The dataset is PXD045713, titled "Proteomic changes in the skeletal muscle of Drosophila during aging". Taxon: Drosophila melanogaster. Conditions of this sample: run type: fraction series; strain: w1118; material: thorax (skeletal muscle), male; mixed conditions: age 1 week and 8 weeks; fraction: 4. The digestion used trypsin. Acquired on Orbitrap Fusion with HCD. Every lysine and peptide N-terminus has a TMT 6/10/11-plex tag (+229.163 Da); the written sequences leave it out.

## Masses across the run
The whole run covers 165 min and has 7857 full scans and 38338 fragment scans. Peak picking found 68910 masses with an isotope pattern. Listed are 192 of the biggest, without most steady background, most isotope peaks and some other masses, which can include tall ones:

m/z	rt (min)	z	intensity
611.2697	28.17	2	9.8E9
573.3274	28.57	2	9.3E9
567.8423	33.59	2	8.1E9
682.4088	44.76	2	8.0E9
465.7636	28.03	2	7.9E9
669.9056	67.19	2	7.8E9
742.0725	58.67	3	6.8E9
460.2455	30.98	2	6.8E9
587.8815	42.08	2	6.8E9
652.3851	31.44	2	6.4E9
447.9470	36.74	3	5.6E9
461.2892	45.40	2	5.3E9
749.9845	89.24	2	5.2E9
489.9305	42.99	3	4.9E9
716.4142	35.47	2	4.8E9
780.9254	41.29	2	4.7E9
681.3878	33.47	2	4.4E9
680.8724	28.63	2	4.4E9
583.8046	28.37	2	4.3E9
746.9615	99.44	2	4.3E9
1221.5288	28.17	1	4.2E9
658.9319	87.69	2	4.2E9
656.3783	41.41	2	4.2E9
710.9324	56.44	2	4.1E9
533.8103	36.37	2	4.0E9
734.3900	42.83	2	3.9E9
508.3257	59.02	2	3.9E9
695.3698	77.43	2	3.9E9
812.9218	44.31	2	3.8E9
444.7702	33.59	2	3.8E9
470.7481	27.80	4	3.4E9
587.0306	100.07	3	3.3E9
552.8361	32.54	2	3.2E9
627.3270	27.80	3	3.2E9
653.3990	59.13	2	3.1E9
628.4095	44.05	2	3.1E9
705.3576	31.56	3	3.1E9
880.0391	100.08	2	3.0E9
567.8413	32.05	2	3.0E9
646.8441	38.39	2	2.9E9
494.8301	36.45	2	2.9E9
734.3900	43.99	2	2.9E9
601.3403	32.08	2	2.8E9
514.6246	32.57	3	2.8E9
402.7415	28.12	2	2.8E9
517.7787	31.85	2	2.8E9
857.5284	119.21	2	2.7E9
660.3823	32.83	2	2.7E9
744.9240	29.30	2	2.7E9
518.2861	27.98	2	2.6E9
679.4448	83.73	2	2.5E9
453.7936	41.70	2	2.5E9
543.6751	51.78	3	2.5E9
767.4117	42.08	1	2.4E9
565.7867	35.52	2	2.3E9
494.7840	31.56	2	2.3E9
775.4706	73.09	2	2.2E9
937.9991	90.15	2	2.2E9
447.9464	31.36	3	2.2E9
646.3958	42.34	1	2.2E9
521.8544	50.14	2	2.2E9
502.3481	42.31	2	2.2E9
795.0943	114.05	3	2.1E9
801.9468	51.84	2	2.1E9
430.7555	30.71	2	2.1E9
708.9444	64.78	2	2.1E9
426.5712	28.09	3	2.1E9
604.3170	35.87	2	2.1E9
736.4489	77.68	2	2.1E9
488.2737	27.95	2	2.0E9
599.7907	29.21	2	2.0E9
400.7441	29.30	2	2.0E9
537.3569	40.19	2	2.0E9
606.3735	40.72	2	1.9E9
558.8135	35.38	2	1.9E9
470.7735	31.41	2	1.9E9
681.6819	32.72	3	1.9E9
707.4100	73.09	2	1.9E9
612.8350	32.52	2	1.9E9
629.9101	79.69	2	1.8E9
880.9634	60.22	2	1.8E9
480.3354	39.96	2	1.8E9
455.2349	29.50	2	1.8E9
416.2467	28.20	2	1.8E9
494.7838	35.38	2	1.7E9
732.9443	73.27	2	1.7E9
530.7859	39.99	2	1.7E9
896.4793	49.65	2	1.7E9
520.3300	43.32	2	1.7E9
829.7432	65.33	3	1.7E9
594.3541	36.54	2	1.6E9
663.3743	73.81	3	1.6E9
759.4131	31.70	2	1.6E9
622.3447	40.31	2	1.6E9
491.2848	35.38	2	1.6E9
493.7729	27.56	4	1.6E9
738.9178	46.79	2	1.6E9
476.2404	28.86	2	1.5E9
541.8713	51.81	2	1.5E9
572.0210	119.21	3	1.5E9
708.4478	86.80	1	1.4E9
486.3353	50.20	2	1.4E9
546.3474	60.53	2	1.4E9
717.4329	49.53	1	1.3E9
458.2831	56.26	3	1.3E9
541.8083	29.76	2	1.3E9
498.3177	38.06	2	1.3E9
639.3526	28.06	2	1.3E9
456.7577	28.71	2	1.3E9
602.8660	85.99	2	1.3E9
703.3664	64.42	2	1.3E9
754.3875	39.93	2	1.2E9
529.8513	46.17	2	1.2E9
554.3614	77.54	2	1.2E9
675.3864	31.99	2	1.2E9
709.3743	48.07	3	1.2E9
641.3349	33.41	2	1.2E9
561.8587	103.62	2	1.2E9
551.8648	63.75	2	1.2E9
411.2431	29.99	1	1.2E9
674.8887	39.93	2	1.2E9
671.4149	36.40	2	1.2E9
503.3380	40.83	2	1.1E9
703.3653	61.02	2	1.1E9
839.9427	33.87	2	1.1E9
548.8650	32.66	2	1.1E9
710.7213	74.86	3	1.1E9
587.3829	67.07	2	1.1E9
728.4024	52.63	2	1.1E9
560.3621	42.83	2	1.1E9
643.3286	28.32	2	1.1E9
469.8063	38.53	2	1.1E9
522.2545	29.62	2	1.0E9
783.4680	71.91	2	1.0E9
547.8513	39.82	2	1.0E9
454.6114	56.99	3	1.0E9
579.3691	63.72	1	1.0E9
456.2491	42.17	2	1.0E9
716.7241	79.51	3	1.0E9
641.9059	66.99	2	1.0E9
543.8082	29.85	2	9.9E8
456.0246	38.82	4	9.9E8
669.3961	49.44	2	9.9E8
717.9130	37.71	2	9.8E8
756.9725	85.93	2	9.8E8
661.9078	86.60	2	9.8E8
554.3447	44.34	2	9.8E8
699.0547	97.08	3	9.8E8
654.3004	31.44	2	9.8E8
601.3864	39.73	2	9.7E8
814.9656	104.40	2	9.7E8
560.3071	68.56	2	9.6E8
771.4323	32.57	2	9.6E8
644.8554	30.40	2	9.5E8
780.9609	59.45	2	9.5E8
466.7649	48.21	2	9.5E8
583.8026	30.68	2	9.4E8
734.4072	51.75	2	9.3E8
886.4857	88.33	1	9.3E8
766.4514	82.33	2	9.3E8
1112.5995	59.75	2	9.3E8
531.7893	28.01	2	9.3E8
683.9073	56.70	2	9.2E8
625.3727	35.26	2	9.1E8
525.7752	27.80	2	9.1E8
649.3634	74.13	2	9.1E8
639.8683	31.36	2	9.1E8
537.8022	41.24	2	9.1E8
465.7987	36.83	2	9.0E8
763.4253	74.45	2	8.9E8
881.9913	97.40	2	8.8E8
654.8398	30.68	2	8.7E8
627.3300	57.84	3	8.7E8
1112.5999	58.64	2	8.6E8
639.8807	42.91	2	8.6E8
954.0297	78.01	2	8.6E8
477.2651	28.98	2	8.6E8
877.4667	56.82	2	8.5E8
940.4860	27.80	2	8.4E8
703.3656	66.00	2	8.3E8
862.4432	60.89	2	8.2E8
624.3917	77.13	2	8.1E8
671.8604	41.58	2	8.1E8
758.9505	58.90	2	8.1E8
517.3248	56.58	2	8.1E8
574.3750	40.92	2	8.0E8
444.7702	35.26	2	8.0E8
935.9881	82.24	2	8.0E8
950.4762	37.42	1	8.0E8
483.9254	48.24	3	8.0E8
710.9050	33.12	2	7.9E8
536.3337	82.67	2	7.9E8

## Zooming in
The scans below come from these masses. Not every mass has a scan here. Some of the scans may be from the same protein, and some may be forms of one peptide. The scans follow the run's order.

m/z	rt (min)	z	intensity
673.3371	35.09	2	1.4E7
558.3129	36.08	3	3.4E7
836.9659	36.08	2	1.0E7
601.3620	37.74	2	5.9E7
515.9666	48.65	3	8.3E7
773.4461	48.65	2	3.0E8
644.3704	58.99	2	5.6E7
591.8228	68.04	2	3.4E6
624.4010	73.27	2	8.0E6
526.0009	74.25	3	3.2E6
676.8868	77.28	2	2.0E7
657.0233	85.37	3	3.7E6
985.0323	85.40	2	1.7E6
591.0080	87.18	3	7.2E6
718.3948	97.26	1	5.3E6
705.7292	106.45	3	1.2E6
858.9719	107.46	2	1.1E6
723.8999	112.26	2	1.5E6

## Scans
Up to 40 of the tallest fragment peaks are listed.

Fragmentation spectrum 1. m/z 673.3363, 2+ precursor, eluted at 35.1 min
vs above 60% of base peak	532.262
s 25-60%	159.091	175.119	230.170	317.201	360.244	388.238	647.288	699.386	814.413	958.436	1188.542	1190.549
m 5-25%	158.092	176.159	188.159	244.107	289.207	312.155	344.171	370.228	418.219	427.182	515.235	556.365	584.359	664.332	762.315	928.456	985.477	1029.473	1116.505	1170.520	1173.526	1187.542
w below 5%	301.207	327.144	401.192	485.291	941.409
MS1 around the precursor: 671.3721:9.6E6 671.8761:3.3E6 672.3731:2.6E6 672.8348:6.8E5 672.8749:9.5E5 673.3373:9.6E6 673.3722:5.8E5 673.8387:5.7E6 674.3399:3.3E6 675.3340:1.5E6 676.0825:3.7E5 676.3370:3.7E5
Putative peptide: SAPVDDNGWR
Est. probability: 0.99
Not ruled out: none
Fragment annotation: 158.092 [y1-NH3]; 159.091 [W immonium]; 175.119 [y1]; 230.170 [whole tag]; 244.107 [GW internal]; 289.207 [a1]; 312.155 [PVD internal]; 317.201 [b1]; 344.171 [y2-NH3]; 360.244 [a2]; 370.228 [b2-H2O]; 388.238 [b2]; 401.192 [y3-NH3]; 418.219 [y3]; 427.182 [PVDD internal]; 485.291 [b3]; 515.235 [y9++]; 532.262 [y4]; 556.365 [a4]; 584.359 [b4]; 647.288 [y5]; 664.332 [parent-H2O++]; 699.386 [b5]; 762.315 [y6]; 814.413 [b6]; 928.456 [b7]; 941.409 [y8-NH3]; 958.436 [y8]; 985.477 [b8]; 1029.473 [y9]

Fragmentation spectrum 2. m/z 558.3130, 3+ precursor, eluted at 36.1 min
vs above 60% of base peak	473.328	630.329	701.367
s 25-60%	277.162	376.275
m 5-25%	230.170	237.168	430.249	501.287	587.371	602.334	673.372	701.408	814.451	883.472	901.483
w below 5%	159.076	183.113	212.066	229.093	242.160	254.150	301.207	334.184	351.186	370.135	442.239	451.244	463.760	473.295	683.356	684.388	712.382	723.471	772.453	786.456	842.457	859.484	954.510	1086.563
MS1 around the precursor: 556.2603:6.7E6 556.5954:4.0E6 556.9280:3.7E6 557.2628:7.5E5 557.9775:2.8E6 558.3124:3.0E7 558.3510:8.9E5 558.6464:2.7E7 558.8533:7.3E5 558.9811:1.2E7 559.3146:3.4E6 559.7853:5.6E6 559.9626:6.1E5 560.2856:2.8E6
Putative peptide: AEAEAISANNPK
Est. probability: 0.99
Not ruled out: none
Fragment annotation: 159.076 [SA internal]; 229.093 [NN internal]; 230.170 [whole tag]; 237.168 [y2++]; 301.207 [b1]; 376.275 [y1]; 430.249 [b2]; 473.295 [a3]; 473.328 [y2]; 501.287 [b3]; 587.371 [y3]; 602.334 [a4]; 630.329 [b4]; 673.372 [a5]; 683.356 [b5-H2O]; 684.388 [y4-NH3]; 701.367 [b5]; 701.408 [y4]; 772.453 [y5]; 786.456 [a6]; 814.451 [b6]; 842.457 [y6-NH3]; 859.484 [y6]; 883.472 [b7-H2O]; 901.483 [b7]; 954.510 [b8-H2O]; 1086.563 [b9]

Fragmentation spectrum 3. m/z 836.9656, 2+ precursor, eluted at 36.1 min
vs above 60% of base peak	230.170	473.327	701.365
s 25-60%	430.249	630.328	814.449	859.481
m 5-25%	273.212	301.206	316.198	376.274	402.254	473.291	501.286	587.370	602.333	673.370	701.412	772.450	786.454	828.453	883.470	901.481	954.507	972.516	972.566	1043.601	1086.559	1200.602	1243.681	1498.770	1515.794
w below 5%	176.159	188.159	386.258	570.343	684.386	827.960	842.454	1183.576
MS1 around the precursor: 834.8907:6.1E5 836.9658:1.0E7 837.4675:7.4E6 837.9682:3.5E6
The same neutral mass as scan 2, at another charge and at about the same time. The peaks in common include scan 2's b7, b9, y1, y2, y3, y4, y5 and y6.
Putative peptide: AEAEAISANNPK
Est. probability: 0.99
Not ruled out: none
Fragment annotation: 230.170 [whole tag]; 273.212 [a1]; 301.206 [b1]; 376.274 [y1]; 402.254 [a2]; 430.249 [b2]; 473.291 [a3]; 473.327 [y2]; 501.286 [b3]; 570.343 [y3-NH3]; 587.370 [y3]; 602.333 [a4]; 630.328 [b4]; 673.370 [a5]; 684.386 [y4-NH3]; 701.365 [b5]; 701.412 [y4]; 772.450 [y5]; 786.454 [a6]; 814.449 [b6]; 827.960 [parent-H2O++]; 828.453 [parent-NH3++]; 842.454 [y6-NH3]; 859.481 [y6]; 883.470 [b7-H2O]; 901.481 [b7]; 954.507 [b8-H2O]; 972.516 [b8]; 972.566 [y7]; 1043.601 [y8]; 1086.559 [b9]; 1183.576 [b10-NH3]; 1200.602 [b10]; 1243.681 [y10]

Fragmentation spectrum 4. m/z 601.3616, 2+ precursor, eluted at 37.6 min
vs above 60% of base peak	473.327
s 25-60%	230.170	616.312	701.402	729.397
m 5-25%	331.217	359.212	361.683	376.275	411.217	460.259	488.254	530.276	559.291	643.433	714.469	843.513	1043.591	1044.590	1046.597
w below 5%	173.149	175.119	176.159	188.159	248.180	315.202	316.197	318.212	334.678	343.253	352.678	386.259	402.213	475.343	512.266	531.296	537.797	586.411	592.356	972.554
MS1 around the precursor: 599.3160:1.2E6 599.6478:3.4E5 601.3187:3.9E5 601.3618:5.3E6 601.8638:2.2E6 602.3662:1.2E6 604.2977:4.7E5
Putative peptide: EEAGIPK
Est. probability: 0.99
Not ruled out: none
Fragment annotation: 230.170 [whole tag]; 331.217 [a1]; 359.212 [b1]; 376.275 [y1]; 460.259 [a2]; 473.327 [y2]; 488.254 [b2]; 531.296 [a3]; 559.291 [b3]; 586.411 [y3]; 592.356 [parent-H2O++]; 616.312 [b4]; 643.433 [y4]; 701.402 [a5]; 714.469 [y5]; 729.397 [b5]; 843.513 [y6]

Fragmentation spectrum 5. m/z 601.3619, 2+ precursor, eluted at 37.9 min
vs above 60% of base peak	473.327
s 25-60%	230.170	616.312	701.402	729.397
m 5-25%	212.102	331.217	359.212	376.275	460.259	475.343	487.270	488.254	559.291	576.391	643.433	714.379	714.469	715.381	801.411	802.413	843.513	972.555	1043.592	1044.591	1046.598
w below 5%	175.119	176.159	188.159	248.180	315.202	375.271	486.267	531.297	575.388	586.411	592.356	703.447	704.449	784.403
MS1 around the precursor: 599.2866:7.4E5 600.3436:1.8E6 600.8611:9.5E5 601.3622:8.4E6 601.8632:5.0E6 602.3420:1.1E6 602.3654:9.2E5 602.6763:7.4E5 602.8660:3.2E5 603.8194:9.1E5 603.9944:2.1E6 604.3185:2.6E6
Same precursor as scan 4 and at about the same time. The peaks in common include scan 4's b4, b5, y1, y2, y3, y4, y5 and y6.
Putative peptide: EEAGIPK
Est. probability: 0.99
Not ruled out: none
Fragment annotation: 230.170 [whole tag]; 331.217 [a1]; 359.212 [b1]; 376.275 [y1]; 460.259 [a2]; 473.327 [y2]; 488.254 [b2]; 531.297 [a3]; 559.291 [b3]; 586.411 [y3]; 592.356 [parent-H2O++]; 616.312 [b4]; 643.433 [y4]; 701.402 [a5]; 714.469 [y5]; 729.397 [b5]; 843.513 [y6]

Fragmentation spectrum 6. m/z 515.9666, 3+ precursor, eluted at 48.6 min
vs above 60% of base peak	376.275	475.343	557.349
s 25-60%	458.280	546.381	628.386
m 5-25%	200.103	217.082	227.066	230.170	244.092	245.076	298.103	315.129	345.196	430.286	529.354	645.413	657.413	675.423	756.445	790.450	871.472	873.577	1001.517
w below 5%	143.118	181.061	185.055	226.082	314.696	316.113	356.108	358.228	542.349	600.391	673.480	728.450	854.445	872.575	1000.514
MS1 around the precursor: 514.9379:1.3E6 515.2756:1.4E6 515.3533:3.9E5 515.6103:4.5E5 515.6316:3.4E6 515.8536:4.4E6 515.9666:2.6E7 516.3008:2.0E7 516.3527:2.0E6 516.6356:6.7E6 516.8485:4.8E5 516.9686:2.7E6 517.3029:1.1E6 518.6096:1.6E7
Putative peptide: DLVAQDEAVK
Est. probability: 0.99
Not ruled out: none
Fragment annotation: 200.103 [AQ internal]; 217.082 [DE-CO internal]; 227.066 [DE-H2O internal]; 230.170 [whole tag]; 244.092 [QD internal]; 245.076 [DE internal]; 298.103 [DEA-H2O internal]; 315.129 [AQD internal]; 316.113 [DEA internal]; 345.196 [b1]; 376.275 [y1]; 430.286 [a2]; 458.280 [b2]; 475.343 [y2]; 529.354 [a3]; 546.381 [y3]; 557.349 [b3]; 600.391 [a4]; 628.386 [b4]; 657.413 [y4-H2O]; 675.423 [y4]; 728.450 [a5]; 756.445 [b5]; 790.450 [y5]; 854.445 [b6-NH3]; 871.472 [b6]; 1000.514 [b7]; 1001.517 [b7 M+1]

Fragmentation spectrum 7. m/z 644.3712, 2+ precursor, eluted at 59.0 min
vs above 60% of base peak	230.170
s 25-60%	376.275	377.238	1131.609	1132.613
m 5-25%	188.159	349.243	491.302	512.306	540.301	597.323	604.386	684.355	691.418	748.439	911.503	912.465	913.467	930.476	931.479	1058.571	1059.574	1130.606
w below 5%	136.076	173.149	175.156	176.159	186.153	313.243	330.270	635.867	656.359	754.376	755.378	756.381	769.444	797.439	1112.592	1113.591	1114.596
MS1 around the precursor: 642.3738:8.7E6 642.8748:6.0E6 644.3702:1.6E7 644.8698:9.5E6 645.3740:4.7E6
Putative peptide: FYGSLDK
Est. probability: 0.99
Not ruled out: none
Fragment annotation: 136.076 [Y immonium]; 230.170 [whole tag]; 349.243 [a1]; 376.275 [y1]; 377.238 [b1]; 491.302 [y2]; 512.306 [a2]; 540.301 [b2]; 597.323 [b3]; 604.386 [y3]; 656.359 [a4]; 684.355 [b4]; 691.418 [y4]; 748.439 [y5]; 769.444 [a5]; 797.439 [b5]; 911.503 [y6]; 912.465 [b6]; 913.467 [b6 M+1]

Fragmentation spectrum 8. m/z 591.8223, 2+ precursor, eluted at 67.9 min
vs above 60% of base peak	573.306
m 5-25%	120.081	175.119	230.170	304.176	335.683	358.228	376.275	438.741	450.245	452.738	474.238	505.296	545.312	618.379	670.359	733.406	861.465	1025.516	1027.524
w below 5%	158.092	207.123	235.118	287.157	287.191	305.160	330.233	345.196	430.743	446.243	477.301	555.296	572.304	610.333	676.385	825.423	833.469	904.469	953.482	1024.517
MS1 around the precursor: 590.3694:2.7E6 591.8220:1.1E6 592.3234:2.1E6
Putative peptide: GAFLDQFR
Est. probability: 0.90
Not ruled out: none
Fragment annotation: 120.081 [F immonium]; 158.092 [y1-NH3]; 175.119 [y1]; 230.170 [whole tag]; 287.191 [b1]; 304.176 [y2-H2O]; 305.160 [y2-NH3]; 330.233 [a2]; 358.228 [b2]; 450.245 [y3]; 477.301 [a3]; 505.296 [b3]; 618.379 [b4]; 733.406 [b5]; 825.423 [y6]; 833.469 [a6]; 861.465 [b6]

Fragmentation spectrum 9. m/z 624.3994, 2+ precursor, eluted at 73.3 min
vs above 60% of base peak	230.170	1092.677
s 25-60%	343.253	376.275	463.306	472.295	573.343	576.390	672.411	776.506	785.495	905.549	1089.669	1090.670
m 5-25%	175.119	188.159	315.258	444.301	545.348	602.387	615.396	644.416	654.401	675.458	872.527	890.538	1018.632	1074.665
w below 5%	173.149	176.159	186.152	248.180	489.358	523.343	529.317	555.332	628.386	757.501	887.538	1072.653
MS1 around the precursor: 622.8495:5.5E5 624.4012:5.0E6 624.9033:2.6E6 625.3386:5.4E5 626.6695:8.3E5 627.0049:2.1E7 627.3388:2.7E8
Putative peptide: LETVLSK
Est. probability: 0.98
Not ruled out: none
Fragment annotation: 230.170 [whole tag]; 315.258 [a1]; 343.253 [b1]; 376.275 [y1]; 444.301 [a2]; 463.306 [y2]; 472.295 [b2]; 545.348 [a3]; 555.332 [b3-H2O]; 573.343 [b3]; 576.390 [y3]; 615.396 [parent-H2O++]; 644.416 [a4]; 654.401 [b4-H2O]; 672.411 [b4]; 675.458 [y4]; 757.501 [a5]; 776.506 [y5]; 785.495 [b5]; 872.527 [b6]; 887.538 [y6-H2O]; 905.549 [y6]

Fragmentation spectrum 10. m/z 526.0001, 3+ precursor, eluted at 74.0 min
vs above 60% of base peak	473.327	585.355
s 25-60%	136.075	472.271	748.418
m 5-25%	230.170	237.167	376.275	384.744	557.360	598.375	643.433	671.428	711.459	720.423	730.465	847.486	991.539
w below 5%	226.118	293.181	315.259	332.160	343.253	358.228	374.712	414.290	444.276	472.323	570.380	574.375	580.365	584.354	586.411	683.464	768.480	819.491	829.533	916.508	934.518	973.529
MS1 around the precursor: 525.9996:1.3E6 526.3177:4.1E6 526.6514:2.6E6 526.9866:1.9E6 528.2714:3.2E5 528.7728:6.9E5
Putative peptide: IAPSLPPPTPK
Est. probability: 0.99
Not ruled out: none
Fragment annotation: 230.170 [whole tag]; 237.167 [y2++]; 315.259 [a1]; 343.253 [b1]; 376.275 [y1]; 384.744 [y5++]; 414.290 [b2]; 473.327 [y2]; 570.380 [a4]; 574.375 [y3]; 580.365 [b4-H2O]; 598.375 [b4]; 671.428 [y4]; 683.464 [a5]; 711.459 [b5]; 768.480 [y5]
Likely co-fragmented peptide: GANLYVSGLPK (3+, m/z 526.32): 358.228 [b2]; 472.271 [b3]; 585.355 [b4]; 586.411 [y3]; 643.433 [y4]; 730.465 [y5]; 748.418 [b5]; 829.533 [y6]; 847.486 [b6]; 934.518 [b7]; 991.539 [b8]

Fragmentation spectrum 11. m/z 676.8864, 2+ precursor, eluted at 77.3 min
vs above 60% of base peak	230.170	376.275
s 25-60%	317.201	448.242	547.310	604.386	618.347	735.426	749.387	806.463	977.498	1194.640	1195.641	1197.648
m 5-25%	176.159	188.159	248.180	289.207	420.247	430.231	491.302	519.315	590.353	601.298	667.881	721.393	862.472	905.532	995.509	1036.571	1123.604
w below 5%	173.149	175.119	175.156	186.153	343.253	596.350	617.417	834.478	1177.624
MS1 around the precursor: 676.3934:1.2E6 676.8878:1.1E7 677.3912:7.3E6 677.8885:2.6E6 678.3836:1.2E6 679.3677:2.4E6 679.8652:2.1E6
Putative peptide: SMVAMLDK
Est. probability: 0.99
Not ruled out: none
Fragment annotation: 230.170 [whole tag]; 289.207 [a1]; 317.201 [b1]; 376.275 [y1]; 420.247 [a2]; 430.231 [b2-H2O]; 448.242 [b2]; 491.302 [y2]; 519.315 [a3]; 547.310 [b3]; 590.353 [a4]; 604.386 [y3]; 618.347 [b4]; 667.881 [parent-H2O++]; 721.393 [a5]; 735.426 [y4]; 749.387 [b5]; 806.463 [y5]; 834.478 [a6]; 862.472 [b6]; 905.532 [y6]; 977.498 [b7]; 1036.571 [y7]

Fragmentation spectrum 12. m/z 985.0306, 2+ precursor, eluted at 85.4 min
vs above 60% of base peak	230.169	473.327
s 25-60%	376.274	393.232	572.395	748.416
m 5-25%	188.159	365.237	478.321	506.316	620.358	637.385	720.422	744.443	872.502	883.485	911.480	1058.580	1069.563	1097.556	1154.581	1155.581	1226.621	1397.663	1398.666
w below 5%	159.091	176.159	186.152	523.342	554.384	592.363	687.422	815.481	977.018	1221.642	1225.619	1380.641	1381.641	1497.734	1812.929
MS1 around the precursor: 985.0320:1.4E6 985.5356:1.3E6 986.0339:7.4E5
Putative peptide: YLNQYWGAGDVPK
Est. probability: 0.99
Not ruled out: none
Fragment annotation: 159.091 [W immonium]; 230.169 [whole tag]; 365.237 [a1]; 376.274 [y1]; 393.232 [b1]; 473.327 [y2]; 478.321 [a2]; 506.316 [b2]; 554.384 [y3-H2O]; 572.395 [y3]; 592.363 [a3]; 620.358 [b3]; 687.422 [y4]; 720.422 [a4]; 744.443 [y5]; 748.416 [b4]; 815.481 [y6]; 872.502 [y7]; 883.485 [a5]; 911.480 [b5]; 1058.580 [y8]; 1069.563 [a6]; 1097.556 [b6]; 1154.581 [b7]; 1155.581 [b7 M+1]; 1221.642 [y9]; 1225.619 [b8]; 1380.641 [b10-NH3]; 1381.641 [b10-NH3 M+1]; 1397.663 [b10]; 1398.666 [b10 M+1]

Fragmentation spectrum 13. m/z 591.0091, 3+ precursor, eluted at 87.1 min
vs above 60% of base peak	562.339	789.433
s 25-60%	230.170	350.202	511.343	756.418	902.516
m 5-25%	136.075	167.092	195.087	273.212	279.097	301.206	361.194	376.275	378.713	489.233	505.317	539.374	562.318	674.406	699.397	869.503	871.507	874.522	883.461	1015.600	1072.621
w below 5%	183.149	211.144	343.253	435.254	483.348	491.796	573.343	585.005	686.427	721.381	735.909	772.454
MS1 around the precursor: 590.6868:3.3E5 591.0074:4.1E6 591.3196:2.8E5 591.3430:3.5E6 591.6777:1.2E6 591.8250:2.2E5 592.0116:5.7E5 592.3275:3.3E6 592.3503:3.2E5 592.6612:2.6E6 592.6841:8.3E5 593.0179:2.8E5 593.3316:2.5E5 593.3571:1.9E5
Putative peptide: APLYDLLGHGEK
Est. probability: 0.99
Not ruled out: none
Fragment annotation: 136.075 [Y immonium]; 167.092 [GH-CO internal]; 183.149 [PL-CO internal]; 195.087 [GH internal]; 211.144 [PL internal]; 230.170 [whole tag]; 273.212 [a1]; 279.097 [YD internal]; 301.206 [b1]; 350.202 [y4++]; 376.275 [y1]; 378.713 [y5++]; 435.254 [y6++]; 483.348 [a3]; 489.233 [PLYD internal]; 491.796 [y7++]; 505.317 [y2]; 511.343 [b3]; 562.339 [y3]; 585.005 [parent-H2O+++]; 674.406 [b4]; 699.397 [y4]; 735.909 [y11++]; 756.418 [y5]; 789.433 [b5]; 869.503 [y6]; 874.522 [a6]; 902.516 [b6]; 1015.600 [b7]; 1072.621 [b8]

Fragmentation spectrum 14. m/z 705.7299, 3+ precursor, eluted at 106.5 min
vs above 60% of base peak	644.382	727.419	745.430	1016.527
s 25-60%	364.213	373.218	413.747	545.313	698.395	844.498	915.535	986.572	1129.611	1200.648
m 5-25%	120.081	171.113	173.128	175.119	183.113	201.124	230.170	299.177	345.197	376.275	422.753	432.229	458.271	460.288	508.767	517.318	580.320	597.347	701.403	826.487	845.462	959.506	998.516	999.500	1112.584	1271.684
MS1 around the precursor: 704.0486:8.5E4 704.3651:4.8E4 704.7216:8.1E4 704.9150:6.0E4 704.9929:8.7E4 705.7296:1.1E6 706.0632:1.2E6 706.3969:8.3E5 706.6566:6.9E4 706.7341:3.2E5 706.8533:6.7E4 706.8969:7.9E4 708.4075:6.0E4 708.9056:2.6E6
Putative peptide: DSIVTVAALGNFTHSVVR
Est. probability: 0.99
Not ruled out: none
Fragment annotation: 120.081 [F immonium]; 171.113 [VA internal]; 173.128 [SI-CO internal]; 175.119 [y1]; 183.113 [SI-H2O internal]; 201.124 [SI internal]; 230.170 [whole tag]; 299.177 [y5++]; 345.197 [b1]; 432.229 [b2]; 460.288 [y4]; 508.767 [y9++]; 517.318 [a3]; 545.313 [b3]; 580.320 [y5-NH3]; 597.347 [y5]; 644.382 [b4]; 698.395 [y6]; 727.419 [b5-H2O]; 745.430 [b5]; 826.487 [b6-H2O]; 844.498 [b6]; 845.462 [y7]; 915.535 [b7]; 959.506 [y8]; 986.572 [b8]; 998.516 [y9-H2O]; 999.500 [y9-NH3]; 1016.527 [y9]; 1112.584 [y10-NH3]; 1129.611 [y10]; 1200.648 [y11]; 1271.684 [y12]

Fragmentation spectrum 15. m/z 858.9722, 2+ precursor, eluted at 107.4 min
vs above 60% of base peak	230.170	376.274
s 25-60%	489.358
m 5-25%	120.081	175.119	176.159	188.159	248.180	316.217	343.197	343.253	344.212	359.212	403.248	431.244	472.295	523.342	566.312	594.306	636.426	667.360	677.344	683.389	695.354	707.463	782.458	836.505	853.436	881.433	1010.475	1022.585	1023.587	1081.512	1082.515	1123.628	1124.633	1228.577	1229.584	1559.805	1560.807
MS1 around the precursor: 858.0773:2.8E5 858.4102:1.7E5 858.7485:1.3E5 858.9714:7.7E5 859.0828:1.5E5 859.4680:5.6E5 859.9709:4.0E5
Putative peptide: NSYTWEAFLK
Est. probability: 0.99
Not ruled out: none
Fragment annotation: 120.081 [F immonium]; 230.170 [whole tag]; 316.217 [a1]; 344.212 [b1]; 376.274 [y1]; 403.248 [a2]; 431.244 [b2]; 489.358 [y2]; 566.312 [a3]; 594.306 [b3]; 636.426 [y3]; 667.360 [a4]; 677.344 [b4-H2O]; 695.354 [b4]; 707.463 [y4]; 836.505 [y5]; 853.436 [a5]; 881.433 [b5]; 1010.475 [b6]; 1022.585 [y6]; 1023.587 [y6 M+1]; 1081.512 [b7]; 1082.515 [b7 M+1]; 1123.628 [y7]; 1124.633 [y7 M+1]; 1228.577 [b8]; 1229.584 [b8 M+1]

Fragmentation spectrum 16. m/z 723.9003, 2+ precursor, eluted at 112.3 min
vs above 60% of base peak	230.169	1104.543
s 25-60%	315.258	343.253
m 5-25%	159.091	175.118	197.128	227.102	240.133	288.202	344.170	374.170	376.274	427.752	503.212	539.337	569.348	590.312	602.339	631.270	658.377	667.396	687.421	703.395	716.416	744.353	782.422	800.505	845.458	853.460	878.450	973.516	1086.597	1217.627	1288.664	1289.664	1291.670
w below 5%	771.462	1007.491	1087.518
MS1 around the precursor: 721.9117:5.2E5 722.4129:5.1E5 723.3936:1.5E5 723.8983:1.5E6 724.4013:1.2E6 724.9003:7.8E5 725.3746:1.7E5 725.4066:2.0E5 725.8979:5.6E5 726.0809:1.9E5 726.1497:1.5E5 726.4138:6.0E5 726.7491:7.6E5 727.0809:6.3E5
Putative peptide: IPEFEQLWR
Est. probability: 0.99
Not ruled out: none
Fragment annotation: 159.091 [W immonium]; 175.118 [y1]; 227.102 [PE internal]; 230.169 [whole tag]; 315.258 [a1]; 343.253 [b1]; 344.170 [y2-NH3]; 374.170 [PEF internal]; 503.212 [PEFE internal]; 569.348 [b3]; 602.339 [y4]; 631.270 [PEFEQ internal]; 716.416 [b4]; 744.353 [PEFEQL internal]; 845.458 [b5]; 878.450 [y6]; 973.516 [b6]; 1007.491 [y7]; 1086.597 [b7]; 1087.518 [y8-NH3]; 1104.543 [y8]

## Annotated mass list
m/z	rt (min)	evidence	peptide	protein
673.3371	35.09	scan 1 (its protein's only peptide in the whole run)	SAPVDDNGWR	Saf-B (rests on one peptide)
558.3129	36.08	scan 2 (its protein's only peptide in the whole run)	AEAEAISANNPK	Spn38F (rests on one peptide)
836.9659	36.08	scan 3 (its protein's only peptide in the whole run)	AEAEAISANNPK	Spn38F (rests on one peptide)
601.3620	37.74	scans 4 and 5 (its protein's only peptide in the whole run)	EEAGIPK	Nagk (rests on one peptide)
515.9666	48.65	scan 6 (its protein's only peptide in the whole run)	DLVAQDEAVK	GstO2 (rests on one peptide)
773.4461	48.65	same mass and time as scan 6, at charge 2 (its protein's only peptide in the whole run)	DLVAQDEAVK	GstO2 (rests on one peptide)
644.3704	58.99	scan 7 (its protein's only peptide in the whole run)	FYGSLDK	Lsp2 (rests on one peptide)
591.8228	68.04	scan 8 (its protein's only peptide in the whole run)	GAFLDQFR	gammaTub23C (rests on one peptide)
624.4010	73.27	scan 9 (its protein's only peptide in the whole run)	LETVLSK	Slimp (rests on one peptide)
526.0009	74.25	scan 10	IAPSLPPPTPK	CalpB
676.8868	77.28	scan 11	SMVAMLDK	CalpB
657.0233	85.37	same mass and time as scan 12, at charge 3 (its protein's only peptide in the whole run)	YLNQYWGAGDVPK	LD10990p (Q86NX7) (rests on one peptide)
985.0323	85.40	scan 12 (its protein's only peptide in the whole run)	YLNQYWGAGDVPK	LD10990p (Q86NX7) (rests on one peptide)
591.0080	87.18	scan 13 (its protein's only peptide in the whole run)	APLYDLLGHGEK	CG6724 (rests on one peptide)
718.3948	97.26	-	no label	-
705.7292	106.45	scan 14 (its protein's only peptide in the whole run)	DSIVTVAALGNFTHSVVR	Pde8 (rests on one peptide)
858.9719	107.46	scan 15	NSYTWEAFLK	IntS3
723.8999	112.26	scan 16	IPEFEQLWR	IntS3

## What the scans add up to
- Scans 10 and 11: 2 peptides of Calpain-B (CalpB, Q9VT65). These scans cover residues 739-749 and 803-810 of its 925 residues.
- Scans 15 and 16: 2 peptides of Integrator complex subunit 3 (IntS3, Q7PLS8). These scans cover residues 241-249 and 598-607 of its 1068 residues.